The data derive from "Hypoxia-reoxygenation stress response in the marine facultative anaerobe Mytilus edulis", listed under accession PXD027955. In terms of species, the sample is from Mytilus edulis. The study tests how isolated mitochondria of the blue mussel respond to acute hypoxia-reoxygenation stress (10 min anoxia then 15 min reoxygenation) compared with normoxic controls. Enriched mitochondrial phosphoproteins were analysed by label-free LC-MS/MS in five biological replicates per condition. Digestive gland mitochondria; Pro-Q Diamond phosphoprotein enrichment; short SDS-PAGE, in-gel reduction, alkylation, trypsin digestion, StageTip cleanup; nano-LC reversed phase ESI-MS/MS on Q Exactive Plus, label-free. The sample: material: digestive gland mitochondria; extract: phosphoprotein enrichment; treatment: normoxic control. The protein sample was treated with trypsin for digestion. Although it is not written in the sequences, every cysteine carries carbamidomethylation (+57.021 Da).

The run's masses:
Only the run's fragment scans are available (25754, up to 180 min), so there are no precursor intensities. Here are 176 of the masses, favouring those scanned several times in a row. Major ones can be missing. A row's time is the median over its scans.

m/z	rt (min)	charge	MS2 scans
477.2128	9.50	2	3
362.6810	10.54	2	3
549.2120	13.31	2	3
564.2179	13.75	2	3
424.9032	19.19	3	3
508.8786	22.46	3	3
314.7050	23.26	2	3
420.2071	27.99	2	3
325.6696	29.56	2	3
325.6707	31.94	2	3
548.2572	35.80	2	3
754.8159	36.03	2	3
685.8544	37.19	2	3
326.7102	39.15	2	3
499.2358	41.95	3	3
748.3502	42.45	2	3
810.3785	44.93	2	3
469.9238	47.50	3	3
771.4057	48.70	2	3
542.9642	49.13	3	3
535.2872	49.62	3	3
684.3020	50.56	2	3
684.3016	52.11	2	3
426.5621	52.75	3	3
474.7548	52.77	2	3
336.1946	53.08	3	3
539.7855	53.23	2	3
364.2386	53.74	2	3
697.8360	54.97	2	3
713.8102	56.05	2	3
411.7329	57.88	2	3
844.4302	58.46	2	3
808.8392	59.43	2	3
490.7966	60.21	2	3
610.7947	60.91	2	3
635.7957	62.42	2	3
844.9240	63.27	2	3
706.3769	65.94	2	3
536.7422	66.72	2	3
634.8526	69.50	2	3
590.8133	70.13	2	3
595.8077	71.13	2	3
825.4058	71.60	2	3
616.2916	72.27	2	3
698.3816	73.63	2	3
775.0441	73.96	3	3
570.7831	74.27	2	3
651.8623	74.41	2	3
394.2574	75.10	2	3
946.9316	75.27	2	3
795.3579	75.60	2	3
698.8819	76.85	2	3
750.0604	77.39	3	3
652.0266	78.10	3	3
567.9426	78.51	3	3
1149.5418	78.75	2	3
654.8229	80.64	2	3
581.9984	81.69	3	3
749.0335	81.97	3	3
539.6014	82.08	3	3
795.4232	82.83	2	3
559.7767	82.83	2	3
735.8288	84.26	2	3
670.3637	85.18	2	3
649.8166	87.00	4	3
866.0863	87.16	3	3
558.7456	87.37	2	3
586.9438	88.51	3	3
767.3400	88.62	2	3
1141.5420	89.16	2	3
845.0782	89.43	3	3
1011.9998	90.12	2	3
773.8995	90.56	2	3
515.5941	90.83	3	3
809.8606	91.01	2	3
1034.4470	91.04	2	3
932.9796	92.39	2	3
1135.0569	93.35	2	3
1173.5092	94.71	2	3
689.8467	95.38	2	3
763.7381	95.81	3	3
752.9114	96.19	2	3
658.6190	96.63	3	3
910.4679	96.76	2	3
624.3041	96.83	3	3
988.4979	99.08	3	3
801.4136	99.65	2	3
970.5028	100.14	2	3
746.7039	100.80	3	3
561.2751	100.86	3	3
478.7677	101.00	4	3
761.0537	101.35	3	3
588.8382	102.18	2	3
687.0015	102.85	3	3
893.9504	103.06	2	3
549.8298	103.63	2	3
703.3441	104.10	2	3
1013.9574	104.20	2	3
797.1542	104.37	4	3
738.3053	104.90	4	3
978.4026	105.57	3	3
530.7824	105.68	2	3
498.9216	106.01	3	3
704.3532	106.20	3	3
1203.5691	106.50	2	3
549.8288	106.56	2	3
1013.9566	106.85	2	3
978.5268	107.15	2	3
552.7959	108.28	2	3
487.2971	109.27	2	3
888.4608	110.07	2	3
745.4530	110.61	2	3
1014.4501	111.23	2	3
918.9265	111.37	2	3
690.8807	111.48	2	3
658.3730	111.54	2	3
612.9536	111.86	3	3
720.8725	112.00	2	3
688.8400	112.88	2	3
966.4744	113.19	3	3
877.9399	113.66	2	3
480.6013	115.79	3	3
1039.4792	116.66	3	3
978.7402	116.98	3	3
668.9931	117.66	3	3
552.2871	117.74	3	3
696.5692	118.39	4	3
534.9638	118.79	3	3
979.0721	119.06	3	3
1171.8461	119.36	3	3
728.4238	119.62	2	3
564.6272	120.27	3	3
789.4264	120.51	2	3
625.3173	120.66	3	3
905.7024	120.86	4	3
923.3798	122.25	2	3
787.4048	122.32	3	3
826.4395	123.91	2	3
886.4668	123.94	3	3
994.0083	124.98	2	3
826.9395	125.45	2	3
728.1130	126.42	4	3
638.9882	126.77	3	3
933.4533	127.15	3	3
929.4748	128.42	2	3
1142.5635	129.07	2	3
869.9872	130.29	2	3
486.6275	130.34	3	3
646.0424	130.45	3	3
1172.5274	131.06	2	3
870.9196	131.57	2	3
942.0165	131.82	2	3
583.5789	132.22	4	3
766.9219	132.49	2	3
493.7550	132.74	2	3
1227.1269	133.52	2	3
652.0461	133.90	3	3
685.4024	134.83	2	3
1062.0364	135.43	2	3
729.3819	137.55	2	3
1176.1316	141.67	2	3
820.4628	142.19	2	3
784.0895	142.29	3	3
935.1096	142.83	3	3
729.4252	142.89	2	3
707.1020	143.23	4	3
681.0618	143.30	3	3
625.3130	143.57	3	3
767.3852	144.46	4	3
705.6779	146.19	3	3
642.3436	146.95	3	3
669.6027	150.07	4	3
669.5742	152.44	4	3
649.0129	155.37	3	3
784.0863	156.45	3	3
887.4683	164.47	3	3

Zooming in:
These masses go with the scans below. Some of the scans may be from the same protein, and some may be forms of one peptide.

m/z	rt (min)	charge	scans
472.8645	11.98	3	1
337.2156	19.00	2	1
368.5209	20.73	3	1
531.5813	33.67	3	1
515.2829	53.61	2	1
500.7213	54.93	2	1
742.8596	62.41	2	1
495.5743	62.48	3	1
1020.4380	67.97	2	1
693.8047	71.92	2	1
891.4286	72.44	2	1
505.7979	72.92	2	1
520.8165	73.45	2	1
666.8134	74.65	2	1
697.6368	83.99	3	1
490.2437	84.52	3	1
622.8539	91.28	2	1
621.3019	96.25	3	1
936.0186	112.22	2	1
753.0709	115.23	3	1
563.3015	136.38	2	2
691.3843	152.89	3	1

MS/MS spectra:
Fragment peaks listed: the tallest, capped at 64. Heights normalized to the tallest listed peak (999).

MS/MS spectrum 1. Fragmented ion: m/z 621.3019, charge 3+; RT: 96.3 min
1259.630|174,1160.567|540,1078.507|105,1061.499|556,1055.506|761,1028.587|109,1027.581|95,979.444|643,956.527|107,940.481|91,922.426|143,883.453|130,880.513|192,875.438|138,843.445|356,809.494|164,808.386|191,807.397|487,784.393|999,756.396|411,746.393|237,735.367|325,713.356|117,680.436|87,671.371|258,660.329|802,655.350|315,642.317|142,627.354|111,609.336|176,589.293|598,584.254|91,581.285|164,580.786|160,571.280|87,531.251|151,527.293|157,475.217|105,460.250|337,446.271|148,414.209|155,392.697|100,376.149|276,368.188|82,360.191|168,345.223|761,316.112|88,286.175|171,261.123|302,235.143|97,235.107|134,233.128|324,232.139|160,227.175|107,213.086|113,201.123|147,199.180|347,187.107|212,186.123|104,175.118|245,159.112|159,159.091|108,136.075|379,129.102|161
What each peak is:
m/z 175.118: y1+ +R
m/z 232.139: y2+ +G
m/z 345.223: y3+ +I
m/z 460.250: y4+ +D
m/z 589.293: y5+ +E
m/z 660.329: y6+ +A
m/z 807.397: y7+ +F
m/z 922.426: y8+ +D
m/z 979.444: y9+ +G
m/z 1078.507: y10+ +V
m/z 414.209: b4+
m/z 527.293: b5+ +L
m/z 655.350: b6+ +Q
m/z 784.393: b7+ +E
m/z 392.697: b7++
m/z 883.453: b8+ +V
m/z 940.481: b9+ +G
m/z 1055.506: b10+ +D
m/z 571.280: y5-H2O+
m/z 642.317: y6-H2O+
m/z 531.251: y10-NH3++
m/z 627.354: a6+
m/z 756.396: a7+
m/z 316.112: internal AED
Ranking:
* AADRLQEVGDFAEDIGR: highly likely, 90%
Probably co-isolated: ILDPYVVGEEHYTVAR, charge 3, m/z 620.99; its peaks: b2+ 227.175, y4+ 446.271, y5+ 609.336, y6+ 746.393, y7+ 875.438, y9+ 1061.499, y10+ 1160.567, y11+ 1259.630

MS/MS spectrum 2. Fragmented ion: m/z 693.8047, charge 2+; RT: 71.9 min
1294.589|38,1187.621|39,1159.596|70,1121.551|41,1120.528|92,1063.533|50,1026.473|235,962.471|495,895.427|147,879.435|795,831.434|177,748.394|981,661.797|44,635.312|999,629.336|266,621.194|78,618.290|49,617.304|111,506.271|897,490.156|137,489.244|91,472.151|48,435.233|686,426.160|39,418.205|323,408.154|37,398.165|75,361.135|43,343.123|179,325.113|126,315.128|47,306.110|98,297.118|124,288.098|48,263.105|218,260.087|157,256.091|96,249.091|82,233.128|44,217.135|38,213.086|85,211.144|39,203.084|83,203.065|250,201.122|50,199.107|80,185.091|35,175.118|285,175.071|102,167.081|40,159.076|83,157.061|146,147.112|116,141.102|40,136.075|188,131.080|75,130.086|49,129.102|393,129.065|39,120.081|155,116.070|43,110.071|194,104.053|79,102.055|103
What each peak is:
m/z 175.118: y1+ +R
m/z 435.233: y3+ +PY
m/z 506.271: y4+ +A
m/z 635.312: y5+ +E
m/z 748.394: y6+ +L
m/z 879.435: y7+ +M
m/z 1026.473: y8+ +M[Oxidation]
m/z 203.065: b2+ +SD
m/z 260.087: b3+ +G
m/z 361.135: b4+ +T
m/z 418.205: y3-NH3+
m/z 489.244: y4-NH3+
m/z 617.304: y5-H2O+
m/z 618.290: y5-NH3+
m/z 962.471: y8-CH4SO+
m/z 343.123: b4-H2O+
m/z 490.156: b5-H2O+
m/z 621.194: b6-H2O+
m/z 175.071: a2+
m/z 131.080: internal GT-CO
m/z 159.076: internal GT
m/z 249.091: internal TM[Oxidation]
m/z 288.098: internal GTM[Oxidation]-H2O
m/z 306.110: internal GTM[Oxidation]
m/z 102.055: immonium E
m/z 104.053: immonium M
m/z 136.075: immonium Y
Ranking:
* SDGTM[Oxidation]MLEAPYR: almost certain, 98%

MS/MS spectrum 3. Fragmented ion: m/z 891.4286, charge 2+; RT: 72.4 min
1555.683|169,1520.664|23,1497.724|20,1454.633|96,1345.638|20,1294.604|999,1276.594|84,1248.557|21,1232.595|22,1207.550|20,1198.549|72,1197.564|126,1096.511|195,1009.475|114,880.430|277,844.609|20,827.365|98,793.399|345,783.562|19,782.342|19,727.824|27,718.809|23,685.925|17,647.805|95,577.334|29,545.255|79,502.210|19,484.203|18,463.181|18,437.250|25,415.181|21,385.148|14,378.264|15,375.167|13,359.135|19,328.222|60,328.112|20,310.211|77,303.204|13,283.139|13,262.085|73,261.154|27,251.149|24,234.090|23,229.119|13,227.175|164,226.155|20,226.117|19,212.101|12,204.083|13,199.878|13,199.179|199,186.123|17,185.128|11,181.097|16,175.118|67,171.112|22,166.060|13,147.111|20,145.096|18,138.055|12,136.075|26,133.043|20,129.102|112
What each peak is:
m/z 175.118: y1+ +R
m/z 437.250: y3+ +YV
m/z 793.399: y6+ +PQM
m/z 880.430: y7+ +S
m/z 1009.475: y8+ +E
m/z 1096.511: y9+ +S
m/z 1197.564: y10+ +T
m/z 1294.604: y11+ +P
m/z 647.805: y11++
m/z 1454.633: y12+ +C
m/z 727.824: y12++
m/z 1555.683: y13+ +T
m/z 227.175: b2+ +II
m/z 328.222: b3+ +T
m/z 1276.594: y11-H2O+
m/z 718.809: y12-H2O++
m/z 310.211: b3-H2O+
m/z 199.179: a2+
m/z 226.117: internal PQ
m/z 234.090: internal TC-CO
m/z 262.085: internal TC
m/z 359.135: internal TCP
m/z 375.167: internal ITC
m/z 415.181: internal PTSE
m/z 502.210: internal PTSES
m/z 133.043: immonium C(cam)
m/z 136.075: immonium Y
Ranking:
* IITCPTSESPQMYVR: almost certain, 99%

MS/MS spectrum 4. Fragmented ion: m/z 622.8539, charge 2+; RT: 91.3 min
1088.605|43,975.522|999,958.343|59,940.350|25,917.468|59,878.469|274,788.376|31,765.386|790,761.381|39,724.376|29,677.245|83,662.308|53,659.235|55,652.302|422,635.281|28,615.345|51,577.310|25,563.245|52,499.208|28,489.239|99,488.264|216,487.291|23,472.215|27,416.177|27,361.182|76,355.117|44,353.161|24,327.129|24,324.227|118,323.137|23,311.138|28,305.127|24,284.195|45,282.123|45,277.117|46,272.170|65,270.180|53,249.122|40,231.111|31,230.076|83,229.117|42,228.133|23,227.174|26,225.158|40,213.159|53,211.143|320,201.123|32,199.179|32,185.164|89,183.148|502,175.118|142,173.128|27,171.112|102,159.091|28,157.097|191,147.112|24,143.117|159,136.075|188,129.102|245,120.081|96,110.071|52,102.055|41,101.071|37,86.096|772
What each peak is:
m/z 175.118: y1+ +R
m/z 361.182: y3+ +GE
m/z 489.239: y4+ +Q
m/z 652.302: y5+ +Y
m/z 765.386: y6+ +L
m/z 878.469: y7+ +I
m/z 975.522: y8+ +P
m/z 488.264: y8++
m/z 1088.605: y9+ +L
m/z 157.097: b2+ +GV
m/z 270.180: b3+ +L
m/z 472.215: y4-NH3+
m/z 635.281: y5-NH3+
m/z 129.102: a2+
m/z 183.148: internal LP-CO
m/z 185.164: internal VL-CO
m/z 199.179: internal IL-CO
m/z 211.143: internal LP
m/z 213.159: internal VL
m/z 227.174: internal IL
m/z 324.227: internal LPI
m/z 487.291: internal PILY
m/z 615.345: internal PILYQ
m/z 86.096: immonium L/I
m/z 101.071: immonium Q
m/z 102.055: immonium E
m/z 136.075: immonium Y
Ranking:
* GVLPILYQGER: almost certain, 99%

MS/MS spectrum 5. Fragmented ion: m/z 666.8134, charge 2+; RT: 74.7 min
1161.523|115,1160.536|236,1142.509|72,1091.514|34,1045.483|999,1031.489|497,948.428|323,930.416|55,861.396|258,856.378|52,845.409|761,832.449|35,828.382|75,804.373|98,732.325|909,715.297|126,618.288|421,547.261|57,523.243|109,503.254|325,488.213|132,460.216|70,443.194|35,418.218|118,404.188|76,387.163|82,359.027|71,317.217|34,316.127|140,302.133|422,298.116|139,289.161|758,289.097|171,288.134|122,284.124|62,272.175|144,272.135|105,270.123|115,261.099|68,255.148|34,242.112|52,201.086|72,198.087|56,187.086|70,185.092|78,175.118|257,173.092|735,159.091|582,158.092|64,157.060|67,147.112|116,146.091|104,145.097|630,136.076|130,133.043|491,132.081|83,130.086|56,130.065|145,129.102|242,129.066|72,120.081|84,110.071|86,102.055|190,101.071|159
What each peak is:
m/z 175.118: y1+ +R
m/z 289.161: y2+ +N
m/z 404.188: y3+ +D
m/z 503.254: y4+ +V
m/z 618.288: y5+ +D
m/z 732.325: y6+ +N
m/z 845.409: y7+ +I
m/z 1031.489: y8+ +W
m/z 1160.536: y9+ +E
m/z 173.092: b2+ +TA
m/z 302.133: b3+ +E
m/z 488.213: b4+ +W
m/z 158.092: y1-NH3+
m/z 272.135: y2-NH3+
m/z 387.163: y3-NH3+
m/z 715.297: y6-NH3+
m/z 828.382: y7-NH3+
m/z 1142.509: y9-H2O+
m/z 284.124: b3-H2O+
m/z 145.097: a2+
m/z 460.216: a4+
m/z 201.086: internal AE
m/z 288.134: internal EW-CO
m/z 298.116: internal EW-H2O
m/z 316.127: internal EW
m/z 102.055: immonium E
m/z 159.091: immonium W
Ranking:
* TAEWINDVDNR: almost certain, 99%
Probably co-isolated: AGCPSGWAEGWR, charge 2, m/z 667.29; its peaks: b2+ 129.066, b3+ 289.097, y3+ 418.218, y4+ 547.261, y6+ 804.373, y7+ 861.396, y8+ 948.428, y9+ 1045.483

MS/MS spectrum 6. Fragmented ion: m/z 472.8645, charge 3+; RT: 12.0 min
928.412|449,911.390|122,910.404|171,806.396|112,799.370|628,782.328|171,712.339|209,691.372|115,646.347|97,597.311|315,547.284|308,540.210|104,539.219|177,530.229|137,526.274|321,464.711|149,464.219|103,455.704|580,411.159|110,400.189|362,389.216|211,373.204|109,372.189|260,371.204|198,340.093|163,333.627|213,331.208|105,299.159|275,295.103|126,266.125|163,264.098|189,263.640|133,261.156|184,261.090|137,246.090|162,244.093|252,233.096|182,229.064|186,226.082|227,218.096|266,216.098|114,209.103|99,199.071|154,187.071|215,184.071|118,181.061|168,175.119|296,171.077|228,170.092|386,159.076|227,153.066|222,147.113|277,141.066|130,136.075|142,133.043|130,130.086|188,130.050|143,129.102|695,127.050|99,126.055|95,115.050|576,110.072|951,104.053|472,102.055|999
What each peak is:
m/z 147.113: y1+ +K
m/z 261.156: y2+ +N
m/z 389.216: y3+ +Q
m/z 526.274: y4+ +H
m/z 263.640: y4++
m/z 597.311: y5+ +A
m/z 299.159: y5++
m/z 712.339: y6+ +D
m/z 799.370: y7+ +S
m/z 400.189: y7++
m/z 928.412: y8+ +E
m/z 464.711: y8++
m/z 530.229: y9++ +M
m/z 115.050: b2+ +GG
m/z 244.093: b3+ +E
m/z 129.102: y1-H2O+
m/z 130.086: y1-NH3+
m/z 371.204: y3-H2O+
m/z 372.189: y3-NH3+
m/z 910.404: y8-H2O+
m/z 911.390: y8-NH3+
m/z 455.704: y8-H2O++
m/z 226.082: b3-H2O+
m/z 216.098: a3+
m/z 159.076: internal GE-CO
m/z 187.071: internal GE
m/z 209.103: internal AH
m/z 218.096: internal NM-CO
m/z 233.096: internal ME-CO
m/z 246.090: internal NM
m/z 261.090: internal ME
m/z 266.125: internal HQ
m/z 102.055: immonium E
m/z 104.053: immonium M
m/z 110.072: immonium H
Ranking:
* GGENMESDAHQNK: almost certain, 99%

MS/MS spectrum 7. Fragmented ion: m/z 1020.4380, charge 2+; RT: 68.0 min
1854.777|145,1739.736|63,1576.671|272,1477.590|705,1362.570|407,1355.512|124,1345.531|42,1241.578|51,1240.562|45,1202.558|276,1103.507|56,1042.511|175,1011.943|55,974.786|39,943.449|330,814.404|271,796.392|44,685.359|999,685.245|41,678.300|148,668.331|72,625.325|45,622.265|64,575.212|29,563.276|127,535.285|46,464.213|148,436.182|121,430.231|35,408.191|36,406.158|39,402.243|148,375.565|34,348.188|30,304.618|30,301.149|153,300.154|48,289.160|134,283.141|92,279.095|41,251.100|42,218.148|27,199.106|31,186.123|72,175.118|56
What each peak is:
m/z 175.118: y1+ +R
m/z 289.160: y3+ +GG
m/z 402.243: y4+ +L
m/z 685.359: y7+ +PGE
m/z 814.404: y8+ +E
m/z 943.449: y9+ +E
m/z 1042.511: y10+ +V
m/z 1202.558: y11+ +C
m/z 1362.570: y12+ +C
m/z 1477.590: y13+ +D
m/z 1576.671: y14+ +V
m/z 1739.736: y15+ +Y
m/z 1854.777: y16+ +D
m/z 186.123: b2+ +GK
m/z 301.149: b3+ +D
m/z 464.213: b4+ +Y
m/z 563.276: b5+ +V
m/z 678.300: b6+ +D
m/z 1355.512: b11+
m/z 668.331: y7-NH3+
m/z 796.392: y8-H2O+
m/z 1345.531: y12-NH3+
m/z 283.141: b3-H2O+
m/z 535.285: a5+
m/z 251.100: internal DY-CO
m/z 279.095: internal DY
m/z 300.154: internal GEL
Ranking:
* GKDYVDCCVEEPGELGGR: almost certain, 99%

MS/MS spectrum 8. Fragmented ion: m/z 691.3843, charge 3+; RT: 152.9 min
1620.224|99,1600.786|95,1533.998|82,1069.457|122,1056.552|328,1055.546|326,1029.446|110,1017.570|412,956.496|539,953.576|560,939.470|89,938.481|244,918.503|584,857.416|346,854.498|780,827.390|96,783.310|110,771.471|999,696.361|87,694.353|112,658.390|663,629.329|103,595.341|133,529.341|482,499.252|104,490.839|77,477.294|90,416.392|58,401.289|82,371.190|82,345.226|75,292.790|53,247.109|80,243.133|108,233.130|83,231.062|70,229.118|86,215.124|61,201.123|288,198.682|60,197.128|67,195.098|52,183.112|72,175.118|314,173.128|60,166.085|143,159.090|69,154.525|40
What each peak is:
m/z 175.118: y1+ +R
m/z 401.289: y3+ +IL
m/z 529.341: y4+ +Q
m/z 658.390: y5+ +E
m/z 771.471: y6+ +L
m/z 918.503: y7+ +M[Oxidation]
m/z 1017.570: y8+ +V
m/z 243.133: b2+ +EL
m/z 857.416: b7+
m/z 956.496: b8+ +V
m/z 1055.546: b9+ +V
m/z 953.576: y8-CH4SO+
m/z 595.341: b5-H2O+
m/z 938.481: b8-H2O+
m/z 939.470: b8-NH3+
m/z 247.109: internal VM[Oxidation]
m/z 371.190: internal LEQ
m/z 1056.552: b9+ iso1
Ranking:
* ELEKLEDVVVM[Oxidation]LEQILR: almost certain, 99%

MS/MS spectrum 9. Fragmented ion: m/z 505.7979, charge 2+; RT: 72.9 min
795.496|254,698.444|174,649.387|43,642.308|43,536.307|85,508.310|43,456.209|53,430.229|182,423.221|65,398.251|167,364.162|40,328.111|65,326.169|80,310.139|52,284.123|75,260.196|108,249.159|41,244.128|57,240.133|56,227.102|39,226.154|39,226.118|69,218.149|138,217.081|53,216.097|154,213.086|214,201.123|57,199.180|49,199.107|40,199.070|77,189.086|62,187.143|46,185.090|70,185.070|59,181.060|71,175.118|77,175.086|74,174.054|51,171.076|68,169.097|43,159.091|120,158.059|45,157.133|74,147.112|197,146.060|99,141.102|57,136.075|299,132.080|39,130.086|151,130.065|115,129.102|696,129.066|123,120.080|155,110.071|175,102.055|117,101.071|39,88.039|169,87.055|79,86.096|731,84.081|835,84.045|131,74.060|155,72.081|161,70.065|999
What each peak is:
m/z 147.112: y1+ +K
m/z 260.196: y2+ +L
m/z 698.444: y6+
m/z 795.496: y7+ +P
m/z 398.251: y7++
m/z 216.097: b2+ +TN
m/z 129.102: y1-H2O+
m/z 130.086: y1-NH3+
m/z 199.070: b2-NH3+
m/z 74.060: a1+
m/z 310.139: internal PPD
m/z 326.169: internal PDL
m/z 423.221: internal PPDL
m/z 536.307: internal PPDLL
m/z 649.387: internal PPDLLL
m/z 70.065: immonium P
m/z 84.081: immonium K-NH3
m/z 86.096: immonium L/I
m/z 87.055: immonium N
m/z 88.039: immonium D
Ranking:
* TNPPDLLLK: almost certain, 98%

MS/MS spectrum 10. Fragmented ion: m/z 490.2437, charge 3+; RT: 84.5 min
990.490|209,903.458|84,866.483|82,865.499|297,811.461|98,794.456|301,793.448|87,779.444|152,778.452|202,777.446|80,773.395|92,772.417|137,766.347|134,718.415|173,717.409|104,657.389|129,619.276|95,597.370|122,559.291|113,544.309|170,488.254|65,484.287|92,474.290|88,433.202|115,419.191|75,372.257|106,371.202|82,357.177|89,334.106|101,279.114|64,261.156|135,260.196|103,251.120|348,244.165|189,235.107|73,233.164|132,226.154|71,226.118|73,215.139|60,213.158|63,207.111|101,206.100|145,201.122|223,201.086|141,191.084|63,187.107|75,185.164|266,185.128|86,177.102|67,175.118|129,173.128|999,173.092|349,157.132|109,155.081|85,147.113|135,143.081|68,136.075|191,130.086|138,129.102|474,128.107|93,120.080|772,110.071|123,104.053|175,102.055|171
What each peak is:
m/z 147.113: y1+ +K
m/z 244.165: y2+ +P
m/z 372.257: y3+ +K
m/z 544.309: y5+ +GD
m/z 657.389: y6+ +L
m/z 772.417: y7+ +D
m/z 903.458: y8+ +M
m/z 990.490: y9+ +S
m/z 201.122: b2+ +TV
m/z 129.102: y1-H2O+
m/z 130.086: y1-NH3+
m/z 226.154: y2-H2O+
m/z 173.128: a2+
m/z 334.106: internal SMD
m/z 104.053: immonium M
m/z 120.080: immonium F
Ranking:
* TVMFSMDLGDKPK: almost certain, 99%

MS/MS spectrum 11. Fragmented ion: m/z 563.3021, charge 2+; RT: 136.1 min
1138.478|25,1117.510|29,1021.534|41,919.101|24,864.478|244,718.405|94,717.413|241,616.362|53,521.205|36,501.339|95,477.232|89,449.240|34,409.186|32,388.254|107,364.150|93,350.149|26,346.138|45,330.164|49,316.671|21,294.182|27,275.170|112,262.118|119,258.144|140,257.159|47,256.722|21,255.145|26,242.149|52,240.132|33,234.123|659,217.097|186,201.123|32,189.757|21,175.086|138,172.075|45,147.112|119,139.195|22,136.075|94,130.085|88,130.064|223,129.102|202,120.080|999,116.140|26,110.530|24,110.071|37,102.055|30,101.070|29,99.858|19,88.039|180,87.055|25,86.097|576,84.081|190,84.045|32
What each peak is:
m/z 147.112: y1+ +K
m/z 275.170: y2+ +Q
m/z 388.254: y3+ +L
m/z 501.339: y4+ +L
m/z 616.362: y5+ +D
m/z 717.413: y6+ +T
m/z 864.478: y7+ +F
m/z 262.118: b2+ +NF
m/z 409.186: b3+ +F
m/z 129.102: y1-H2O+
m/z 130.085: y1-NH3+
m/z 257.159: y2-H2O+
m/z 258.144: y2-NH3+
m/z 87.055: a1+
m/z 234.123: a2+
m/z 242.149: internal LQ
m/z 330.164: internal TDL
m/z 346.138: internal FTD-H2O
m/z 364.150: internal FTD
m/z 477.232: internal FTDL
m/z 84.045: immonium Q-NH3
m/z 84.081: immonium K-NH3
m/z 86.097: immonium L/I
m/z 88.039: immonium D
m/z 101.070: immonium Q
m/z 120.080: immonium F
Ranking:
* NFFTDLLQK: almost certain, 99%

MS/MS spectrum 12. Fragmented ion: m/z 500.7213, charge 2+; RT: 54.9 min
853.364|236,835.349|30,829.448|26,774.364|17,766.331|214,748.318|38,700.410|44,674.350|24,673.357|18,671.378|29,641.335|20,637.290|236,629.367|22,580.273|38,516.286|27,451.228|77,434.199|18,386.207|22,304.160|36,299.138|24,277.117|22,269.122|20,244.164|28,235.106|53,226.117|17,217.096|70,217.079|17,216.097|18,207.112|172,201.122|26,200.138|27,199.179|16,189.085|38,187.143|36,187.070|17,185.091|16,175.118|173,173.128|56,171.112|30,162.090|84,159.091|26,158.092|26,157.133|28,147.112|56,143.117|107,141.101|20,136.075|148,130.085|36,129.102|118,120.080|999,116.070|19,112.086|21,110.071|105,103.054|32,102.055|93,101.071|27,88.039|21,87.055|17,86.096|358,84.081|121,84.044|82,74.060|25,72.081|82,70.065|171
What each peak is:
m/z 175.118: y1+ +R
m/z 304.160: y2+ +E
m/z 451.228: y3+ +F
m/z 580.273: y4+ +E
m/z 637.290: y5+ +G
m/z 766.331: y6+ +E
m/z 853.364: y7+ +S
m/z 235.106: b2+ +FS
m/z 158.092: y1-NH3+
m/z 434.199: y3-NH3+
m/z 748.318: y6-H2O+
m/z 835.349: y7-H2O+
m/z 217.096: b2-H2O+
m/z 207.112: a2+
m/z 187.070: internal EG
m/z 189.085: internal SE-CO
m/z 217.079: internal SE
m/z 277.117: internal EF
m/z 84.044: immonium E-H2O
m/z 102.055: immonium E
m/z 112.086: immonium R-NH3
m/z 120.080: immonium F
Ranking:
* FSEGEFER: almost certain, 99%

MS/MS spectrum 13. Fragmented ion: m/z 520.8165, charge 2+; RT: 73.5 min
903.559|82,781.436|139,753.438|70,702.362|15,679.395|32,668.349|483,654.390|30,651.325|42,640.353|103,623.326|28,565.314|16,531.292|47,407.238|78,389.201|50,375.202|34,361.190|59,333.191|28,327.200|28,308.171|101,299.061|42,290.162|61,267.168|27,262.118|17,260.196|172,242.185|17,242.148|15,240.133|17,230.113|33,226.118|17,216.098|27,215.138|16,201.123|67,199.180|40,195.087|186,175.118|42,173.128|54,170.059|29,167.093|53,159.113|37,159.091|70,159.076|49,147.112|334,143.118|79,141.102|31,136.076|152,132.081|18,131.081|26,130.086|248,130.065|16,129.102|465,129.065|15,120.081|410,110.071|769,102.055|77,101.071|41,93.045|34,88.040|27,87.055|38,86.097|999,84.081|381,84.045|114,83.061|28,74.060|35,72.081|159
What each peak is:
m/z 147.112: y1+ +K
m/z 260.196: y2+ +I
m/z 903.559: y8+
m/z 195.087: b2+ +HG
m/z 308.171: b3+ +L
m/z 407.238: b4+ +V
m/z 668.349: b6+ +NF
m/z 781.436: b7+ +I
m/z 129.102: y1-H2O+
m/z 130.086: y1-NH3+
m/z 242.185: y2-H2O+
m/z 290.162: b3-H2O+
m/z 651.325: b6-NH3+
m/z 167.093: a2+
m/z 640.353: a6+
m/z 753.438: a7+
m/z 262.118: internal NF
m/z 327.200: internal LVN
m/z 375.202: internal NFI
m/z 72.081: immonium V
m/z 84.081: immonium K-NH3
m/z 86.097: immonium L/I
m/z 87.055: immonium N
m/z 110.071: immonium H
m/z 120.081: immonium F
Ranking:
* HGLVNFIIK: almost certain, 99%

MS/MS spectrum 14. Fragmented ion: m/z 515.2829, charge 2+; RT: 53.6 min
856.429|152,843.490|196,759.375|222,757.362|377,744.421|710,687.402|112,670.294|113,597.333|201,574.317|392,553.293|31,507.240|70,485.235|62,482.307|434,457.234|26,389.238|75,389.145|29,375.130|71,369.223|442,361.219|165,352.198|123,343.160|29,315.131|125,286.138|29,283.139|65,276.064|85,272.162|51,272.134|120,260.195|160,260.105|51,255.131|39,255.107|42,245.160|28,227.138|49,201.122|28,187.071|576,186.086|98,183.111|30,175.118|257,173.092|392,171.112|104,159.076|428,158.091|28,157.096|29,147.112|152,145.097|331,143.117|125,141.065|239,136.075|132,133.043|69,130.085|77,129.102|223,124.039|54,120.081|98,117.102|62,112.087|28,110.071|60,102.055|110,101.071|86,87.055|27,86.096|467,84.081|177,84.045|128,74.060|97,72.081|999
What each peak is:
m/z 147.112: y1+ +K
m/z 260.195: y2+ +L
m/z 389.238: y3+ +E
m/z 574.317: y5+ +GQ
m/z 687.402: y6+ +L
m/z 744.421: y7+ +G
m/z 843.490: y8+ +V
m/z 187.071: b2+ +GE
m/z 286.138: b3+ +V
m/z 343.160: b4+ +G
m/z 129.102: y1-H2O+
m/z 130.085: y1-NH3+
m/z 159.076: a2+
m/z 143.117: internal GL-CO
m/z 157.096: internal VG
m/z 158.091: internal GQ-CO
m/z 171.112: internal GL
m/z 186.086: internal GQ
m/z 315.131: internal GQE
m/z 72.081: immonium V
m/z 84.045: immonium E-H2O
m/z 84.081: immonium K-NH3
m/z 86.096: immonium L/I
m/z 101.071: immonium Q
m/z 102.055: immonium E
Ranking:
* GEVGLGQELK: almost certain, 99%

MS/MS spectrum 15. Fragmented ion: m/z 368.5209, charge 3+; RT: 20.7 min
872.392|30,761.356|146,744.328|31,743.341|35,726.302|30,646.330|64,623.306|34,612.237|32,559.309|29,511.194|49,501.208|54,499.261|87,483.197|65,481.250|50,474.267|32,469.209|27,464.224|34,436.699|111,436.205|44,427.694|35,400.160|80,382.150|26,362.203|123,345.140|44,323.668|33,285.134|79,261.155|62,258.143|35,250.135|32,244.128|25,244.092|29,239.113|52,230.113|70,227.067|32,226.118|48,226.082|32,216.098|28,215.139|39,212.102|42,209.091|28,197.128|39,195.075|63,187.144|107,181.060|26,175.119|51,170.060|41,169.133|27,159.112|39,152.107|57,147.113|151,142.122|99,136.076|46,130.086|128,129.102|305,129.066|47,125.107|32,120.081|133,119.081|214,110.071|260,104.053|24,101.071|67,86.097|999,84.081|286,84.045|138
What each peak is:
m/z 147.113: y1+ +K
m/z 261.155: y2+ +N
m/z 362.203: y3+ +T
m/z 499.261: y4+ +H
m/z 250.135: y4++
m/z 646.330: y5+ +F
m/z 323.668: y5++
m/z 761.356: y6+ +D
m/z 215.139: b2+ +LT
m/z 129.102: y1-H2O+
m/z 130.086: y1-NH3+
m/z 244.128: y2-NH3+
m/z 481.250: y4-H2O+
m/z 743.341: y6-H2O+
m/z 744.328: y6-NH3+
m/z 872.392: y7-NH3+
m/z 436.205: y7-H2O++
m/z 436.699: y7-NH3++
m/z 197.128: b2-H2O+
m/z 187.144: a2+
m/z 212.102: internal TQ-H2O
m/z 216.098: internal TN
m/z 230.113: internal TQ
m/z 239.113: internal HT
m/z 244.092: internal QD
m/z 285.134: internal FH
m/z 345.140: internal TQD
m/z 400.160: internal DFH
m/z 501.208: internal DFHT
m/z 84.045: immonium Q-NH3
m/z 84.081: immonium K-NH3
m/z 86.097: immonium L/I
m/z 101.071: immonium Q
m/z 110.071: immonium H
m/z 120.081: immonium F
Ranking:
* LTQDFHTNK: almost certain, 99%

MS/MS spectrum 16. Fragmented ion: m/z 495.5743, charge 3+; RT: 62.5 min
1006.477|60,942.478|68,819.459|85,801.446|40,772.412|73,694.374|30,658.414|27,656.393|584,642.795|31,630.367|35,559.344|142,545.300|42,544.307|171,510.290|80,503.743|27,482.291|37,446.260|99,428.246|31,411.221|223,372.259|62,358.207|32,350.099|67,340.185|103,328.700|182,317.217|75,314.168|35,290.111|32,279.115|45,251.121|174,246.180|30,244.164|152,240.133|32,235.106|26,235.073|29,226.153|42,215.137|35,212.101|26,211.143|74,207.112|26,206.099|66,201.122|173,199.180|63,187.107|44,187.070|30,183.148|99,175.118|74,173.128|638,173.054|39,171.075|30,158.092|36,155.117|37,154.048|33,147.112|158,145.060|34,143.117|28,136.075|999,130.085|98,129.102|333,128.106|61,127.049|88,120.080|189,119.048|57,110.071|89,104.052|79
Relative to scan 10, this peptide measures about 15.99 Da heavier. Recurring here: scan 10's b2+, y1+, y2+, y3+, y5+ and y7+. Shifted by that mass: that scan's y9+ to 1006.477.
What each peak is:
m/z 147.112: y1+ +K
m/z 244.164: y2+ +P
m/z 372.259: y3+ +K
m/z 544.307: y5+ +GD
m/z 772.412: y7+ +DL
m/z 1006.477: y9+ +SM[Oxidation]
m/z 503.743: y9++
m/z 642.795: y11++ +MF
m/z 201.122: b2+ +TV
m/z 129.102: y1-H2O+
m/z 130.085: y1-NH3+
m/z 226.153: y2-H2O+
m/z 942.478: y9-CH4SO+
m/z 173.128: a2+
m/z 350.099: internal SM[Oxidation]D
m/z 104.052: immonium M
m/z 120.080: immonium F
Ranking:
* TVMFSM[Oxidation]DLGDKPK: almost certain, 99%

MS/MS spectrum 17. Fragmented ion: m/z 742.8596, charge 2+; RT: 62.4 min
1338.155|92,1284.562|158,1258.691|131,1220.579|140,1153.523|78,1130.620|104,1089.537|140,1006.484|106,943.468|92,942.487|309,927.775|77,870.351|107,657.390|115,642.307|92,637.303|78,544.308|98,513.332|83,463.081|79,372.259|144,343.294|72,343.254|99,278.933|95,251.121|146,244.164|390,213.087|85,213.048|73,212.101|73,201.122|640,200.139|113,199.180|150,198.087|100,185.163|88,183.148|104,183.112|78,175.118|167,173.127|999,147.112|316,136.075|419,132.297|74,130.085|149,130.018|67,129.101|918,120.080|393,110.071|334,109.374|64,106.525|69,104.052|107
Same neutral mass as scan 16, in a different charge state and at about the same time. Recurring here: scan 16's b2+, y1+, y2+, y3+, y5+ and y9+.
What each peak is:
m/z 147.112: y1+ +K
m/z 244.164: y2+ +P
m/z 372.259: y3+ +K
m/z 544.308: y5+ +GD
m/z 657.390: y6+ +L
m/z 1006.484: y9+ +SM[Oxidation]D
m/z 201.122: b2+ +TV
m/z 129.101: y1-H2O+
m/z 130.085: y1-NH3+
m/z 942.487: y9-CH4SO+
m/z 183.112: b2-H2O+
m/z 173.127: a2+
m/z 104.052: immonium M
m/z 120.080: immonium F
Ranking:
* TVMFSM[Oxidation]DLGDKPK: almost certain, 98%

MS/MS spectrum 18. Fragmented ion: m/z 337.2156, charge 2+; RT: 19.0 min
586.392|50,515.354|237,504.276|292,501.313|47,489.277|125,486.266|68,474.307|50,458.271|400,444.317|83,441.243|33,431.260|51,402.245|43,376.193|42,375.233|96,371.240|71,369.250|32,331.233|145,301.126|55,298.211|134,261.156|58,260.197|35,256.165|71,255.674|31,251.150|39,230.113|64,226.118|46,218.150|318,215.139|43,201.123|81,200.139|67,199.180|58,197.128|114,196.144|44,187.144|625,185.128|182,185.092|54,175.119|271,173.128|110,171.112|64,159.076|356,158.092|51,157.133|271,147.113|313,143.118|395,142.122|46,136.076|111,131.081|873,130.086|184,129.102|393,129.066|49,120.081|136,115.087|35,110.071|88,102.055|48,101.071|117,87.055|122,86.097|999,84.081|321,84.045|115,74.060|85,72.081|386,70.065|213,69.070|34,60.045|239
What each peak is:
m/z 147.113: y1+ +K
m/z 218.150: y2+ +A
m/z 331.233: y3+ +I
m/z 444.317: y4+ +L
m/z 515.354: y5+ +A
m/z 586.392: y6+ +A
m/z 159.076: b2+ +SA
m/z 230.113: b3+ +A
m/z 129.102: y1-H2O+
m/z 130.086: y1-NH3+
m/z 200.139: y2-H2O+
m/z 201.123: y2-NH3+
m/z 60.045: a1+
m/z 131.081: a2+
m/z 256.165: internal AAL
m/z 298.211: internal ALI
m/z 369.250: internal AALI
m/z 84.081: immonium K-NH3
m/z 86.097: immonium L/I
Ranking:
* SAALIAK: almost certain, 99%

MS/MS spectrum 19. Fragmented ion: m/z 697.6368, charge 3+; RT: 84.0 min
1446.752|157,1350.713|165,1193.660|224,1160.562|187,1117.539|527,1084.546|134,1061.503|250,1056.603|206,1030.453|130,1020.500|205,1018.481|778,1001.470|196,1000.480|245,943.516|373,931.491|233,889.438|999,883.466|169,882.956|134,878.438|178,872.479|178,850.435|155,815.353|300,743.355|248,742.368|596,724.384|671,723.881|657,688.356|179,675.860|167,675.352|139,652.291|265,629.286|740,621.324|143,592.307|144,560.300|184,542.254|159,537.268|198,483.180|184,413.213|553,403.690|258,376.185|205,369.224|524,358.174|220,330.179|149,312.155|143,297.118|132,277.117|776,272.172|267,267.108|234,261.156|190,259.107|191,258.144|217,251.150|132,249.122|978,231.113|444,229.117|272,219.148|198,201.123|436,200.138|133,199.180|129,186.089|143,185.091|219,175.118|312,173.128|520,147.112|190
What each peak is:
m/z 147.112: y1+ +K
m/z 261.156: y2+ +N
m/z 537.268: y4+ +FE
m/z 652.291: y5+ +D
m/z 815.353: y6+ +Y
m/z 1030.453: y8+ +SQ
m/z 186.089: b2+ +QG
m/z 297.118: b3-NH3+
Ranking:
* QGQEEMTGISSQYDFENK: highly likely, 90%
Probably co-isolated: EFVEFISEHEK, charge 2, m/z 697.33; its peaks: b2+ 277.117, b3+ 376.185, y3+ 413.213, y4+ 542.254, y5+ 629.286, y6+ 742.368, y7+ 889.438, y8+ 1018.481

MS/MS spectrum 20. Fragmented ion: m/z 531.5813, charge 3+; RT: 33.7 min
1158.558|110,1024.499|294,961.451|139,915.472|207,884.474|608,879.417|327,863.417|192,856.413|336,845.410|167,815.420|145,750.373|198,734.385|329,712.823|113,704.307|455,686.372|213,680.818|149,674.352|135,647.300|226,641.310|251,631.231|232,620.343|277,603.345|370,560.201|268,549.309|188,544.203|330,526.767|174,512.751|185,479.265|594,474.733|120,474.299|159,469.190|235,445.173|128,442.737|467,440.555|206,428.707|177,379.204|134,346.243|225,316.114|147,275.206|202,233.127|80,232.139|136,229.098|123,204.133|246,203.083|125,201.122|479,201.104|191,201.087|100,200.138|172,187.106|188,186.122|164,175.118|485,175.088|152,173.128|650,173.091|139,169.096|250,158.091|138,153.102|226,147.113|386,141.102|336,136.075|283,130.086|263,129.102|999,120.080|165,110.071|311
What each peak is:
m/z 147.113: y1+ +K
m/z 275.206: y2+ +K
m/z 346.243: y3+ +A
m/z 474.299: y4+ +Q
m/z 603.345: y5+ +E
m/z 750.373: y6+ +M[Oxidation]
m/z 879.417: y7+ +E
m/z 647.300: y11++
m/z 712.823: y12++ +M
m/z 169.096: b2+ +AP
m/z 129.102: y1-H2O+
m/z 130.086: y1-NH3+
m/z 815.420: y7-CH4SO+
m/z 961.451: y8-NH3+
m/z 1158.558: y10-CH4SO+
m/z 680.818: y12-CH4SO++
m/z 704.307: y12-NH3++
m/z 141.102: a2+
m/z 316.114: internal AED
m/z 544.203: internal PMAED
Ranking:
* APMAEDVEM[Oxidation]EQAKK: more likely than not, 65%
* APM[Oxidation]AEDVEMEQAKK: less likely, 35%
Too few site-determining ions to place the modification firmly.

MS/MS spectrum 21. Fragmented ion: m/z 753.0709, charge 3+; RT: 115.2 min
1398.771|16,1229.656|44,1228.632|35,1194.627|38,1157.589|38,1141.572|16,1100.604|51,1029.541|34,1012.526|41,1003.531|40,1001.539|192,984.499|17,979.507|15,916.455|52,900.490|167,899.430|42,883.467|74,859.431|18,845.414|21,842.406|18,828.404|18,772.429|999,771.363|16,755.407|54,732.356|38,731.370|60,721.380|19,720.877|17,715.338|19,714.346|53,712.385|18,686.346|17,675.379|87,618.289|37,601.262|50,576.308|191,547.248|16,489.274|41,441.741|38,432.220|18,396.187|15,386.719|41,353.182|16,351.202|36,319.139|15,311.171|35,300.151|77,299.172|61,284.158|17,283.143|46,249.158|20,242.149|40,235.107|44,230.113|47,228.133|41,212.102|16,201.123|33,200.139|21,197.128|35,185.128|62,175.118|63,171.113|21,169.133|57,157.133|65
What each peak is:
m/z 175.118: y1+ +R
m/z 489.274: y4+ +SVQ
m/z 576.308: y5+ +S
m/z 675.379: y6+ +V
m/z 772.429: y7+ +P
m/z 386.719: y7++
m/z 900.490: y8+ +Q
m/z 1001.539: y9+ +T
m/z 1100.604: y10+ +V
m/z 1398.771: y13+ +GLQ
m/z 185.128: b2+ +AL
m/z 300.151: b3+ +D
m/z 618.289: b6+ +FGN
m/z 731.370: b7+ +L
m/z 859.431: b8+ +Q
m/z 916.455: b9+ +G
m/z 1029.541: b10+ +L
m/z 1157.589: b11+ +Q
m/z 755.407: y7-NH3+
m/z 883.467: y8-NH3+
m/z 441.741: y8-H2O++
m/z 984.499: y9-NH3+
m/z 601.262: b6-NH3+
m/z 714.346: b7-NH3+
m/z 842.406: b8-NH3+
m/z 899.430: b9-NH3+
m/z 157.133: a2+
m/z 169.133: internal PV-CO
m/z 171.113: internal GL
m/z 197.128: internal PV
m/z 200.139: internal NL-CO
m/z 201.123: internal VT
m/z 212.102: internal TQ-H2O
m/z 228.133: internal NL
m/z 230.113: internal TQ
m/z 242.149: internal LQ
m/z 284.158: internal PVS
m/z 299.172: internal LQG
m/z 319.139: internal FGN
m/z 432.220: internal FGNL
Ranking:
* ALDFGNLQGLQVTQPVSSVQR: almost certain, 99%

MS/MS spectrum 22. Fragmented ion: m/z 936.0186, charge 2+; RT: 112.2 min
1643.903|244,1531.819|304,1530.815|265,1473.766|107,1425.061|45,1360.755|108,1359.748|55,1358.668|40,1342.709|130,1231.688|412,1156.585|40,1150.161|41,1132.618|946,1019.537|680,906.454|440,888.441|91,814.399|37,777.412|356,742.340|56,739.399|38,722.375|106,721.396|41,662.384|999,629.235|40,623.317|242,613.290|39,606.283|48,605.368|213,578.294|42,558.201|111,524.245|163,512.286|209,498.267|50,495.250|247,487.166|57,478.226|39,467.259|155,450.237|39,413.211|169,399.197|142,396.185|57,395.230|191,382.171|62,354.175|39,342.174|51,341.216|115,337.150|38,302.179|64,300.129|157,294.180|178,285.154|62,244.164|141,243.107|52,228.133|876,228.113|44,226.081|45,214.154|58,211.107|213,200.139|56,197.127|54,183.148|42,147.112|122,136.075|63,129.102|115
What each peak is:
m/z 147.112: y1+ +K
m/z 294.180: y2+ +F
m/z 395.230: y3+ +T
m/z 605.368: y5+ +PL
m/z 662.384: y6+ +G
m/z 777.412: y7+ +D
m/z 906.454: y8+ +E
m/z 1019.537: y9+ +I
m/z 1132.618: y10+ +I
m/z 1231.688: y11+ +V
m/z 1359.748: y12+ +Q
m/z 1530.815: y14+ +GN
m/z 1643.903: y15+ +I
m/z 228.133: b2+ +VQ
m/z 341.216: b3+ +I
m/z 512.286: b5+ +GN
m/z 739.399: b7+ +QV
m/z 129.102: y1-H2O+
m/z 888.441: y8-H2O+
m/z 1342.709: y12-NH3+
m/z 211.107: b2-NH3+
m/z 495.250: b5-NH3+
m/z 623.317: b6-NH3+
m/z 721.396: b7-H2O+
m/z 722.375: b7-NH3+
m/z 200.139: a2+
m/z 243.107: internal NQ
m/z 285.154: internal IGN
m/z 300.129: internal GNQ
m/z 342.174: internal NQV
m/z 399.197: internal GNQV
m/z 413.211: internal QIGN
m/z 1531.819: y14+ iso1
Ranking:
* VQIGNQVIIEDGPLTFK: almost certain, 99%

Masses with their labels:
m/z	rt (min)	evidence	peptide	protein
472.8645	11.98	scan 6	GGENMESDAHQNK	TMED2 (A0A8S3VIF2)
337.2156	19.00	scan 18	SAALIAK	Pyruvate kinase (A0A8S3VRA1)
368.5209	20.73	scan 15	LTQDFHTNK	Small ribosomal subunit protein eS17 (A0A8S3QLB0)
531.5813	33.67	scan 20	APMAEDVEM[Oxidation]EQAKK (site uncertain)	SHSP domain-containing protein (A0A8S3R846)
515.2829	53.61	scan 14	GEVGLGQELK	Pyruvate kinase (A0A8S3VRA1)
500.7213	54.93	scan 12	FSEGEFER	GDP-Man:Man(3)GlcNAc(2)-PP-Dol alpha-1,2-mannosyltransferase (A0A8S3S631)
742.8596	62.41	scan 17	TVMFSM[Oxidation]DLGDKPK	TMED2 (A0A8S3VIF2)
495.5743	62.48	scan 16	TVMFSM[Oxidation]DLGDKPK	TMED2 (A0A8S3VIF2)
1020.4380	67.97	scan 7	GKDYVDCCVEEPGELGGR	Pyruvate kinase (A0A8S3VRA1)
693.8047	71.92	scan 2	SDGTM[Oxidation]MLEAPYR	SHSP domain-containing protein (A0A8S3R846)
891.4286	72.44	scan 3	IITCPTSESPQMYVR	Pyruvate kinase (A0A8S3VRA1)
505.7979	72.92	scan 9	TNPPDLLLK	GPR139 (A0A8S3V6C1)
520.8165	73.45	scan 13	HGLVNFIIK	Adenosine kinase (A0A8S3TLZ7)
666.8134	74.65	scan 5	TAEWINDVDNR	Pyruvate kinase (A0A8S3VRA1)
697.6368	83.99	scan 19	QGQEEMTGISSQYDFENK	Uncharacterized protein (A0A8S3QT49)
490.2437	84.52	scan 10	TVMFSMDLGDKPK	TMED2 (A0A8S3VIF2)
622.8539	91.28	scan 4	GVLPILYQGER	Pyruvate kinase (A0A8S3VRA1)
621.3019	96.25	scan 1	AADRLQEVGDFAEDIGR	Receptor expression-enhancing protein (A0A8S3TWG9)
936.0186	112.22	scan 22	VQIGNQVIIEDGPLTFK	Pyruvate kinase (A0A8S3VRA1)
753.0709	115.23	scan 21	ALDFGNLQGLQVTQPVSSVQR	Small ribosomal subunit protein eS17 (A0A8S3QLB0)
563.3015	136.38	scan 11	NFFTDLLQK	Receptor expression-enhancing protein (A0A8S3TWG9)
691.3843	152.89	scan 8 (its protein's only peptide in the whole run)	ELEKLEDVVVM[Oxidation]LEQILR	Rho family-interacting cell polarization regulator 1 (A0A8S3VF79) (rests on one peptide)

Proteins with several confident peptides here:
- Scans 1 and 11: 2 peptides of Receptor expression-enhancing protein (MEDL_48386, A0A8S3TWG9). These scans cover residues 24-32 and 166-182 of its 200 residues.
- Scans 2 and 20: 2 peptides of SHSP domain-containing protein (MEDL_17810, A0A8S3R846). These scans cover residues 120-131 and 227-240 of its 240 residues.
- Scans 3, 4, 5, 7, 14, 18 and 22: 7 peptides of Pyruvate kinase (MEDL_68275, A0A8S3VRA1). These scans cover residues 109-118, 153-169, 174-191, 423-429, 454-475 and 513-527 of its 548 residues.
- Scans 6, 10, 16 and 17: 2 peptides of TMED2 (MEDL_67900, A0A8S3VIF2). These scans cover residues 108-133 of its 205 residues.
- Scans 15 and 21: 2 peptides of Small ribosomal subunit protein eS17 (MEDL_10275, A0A8S3QLB0). These scans cover residues 57-65 and 142-162 of its 171 residues.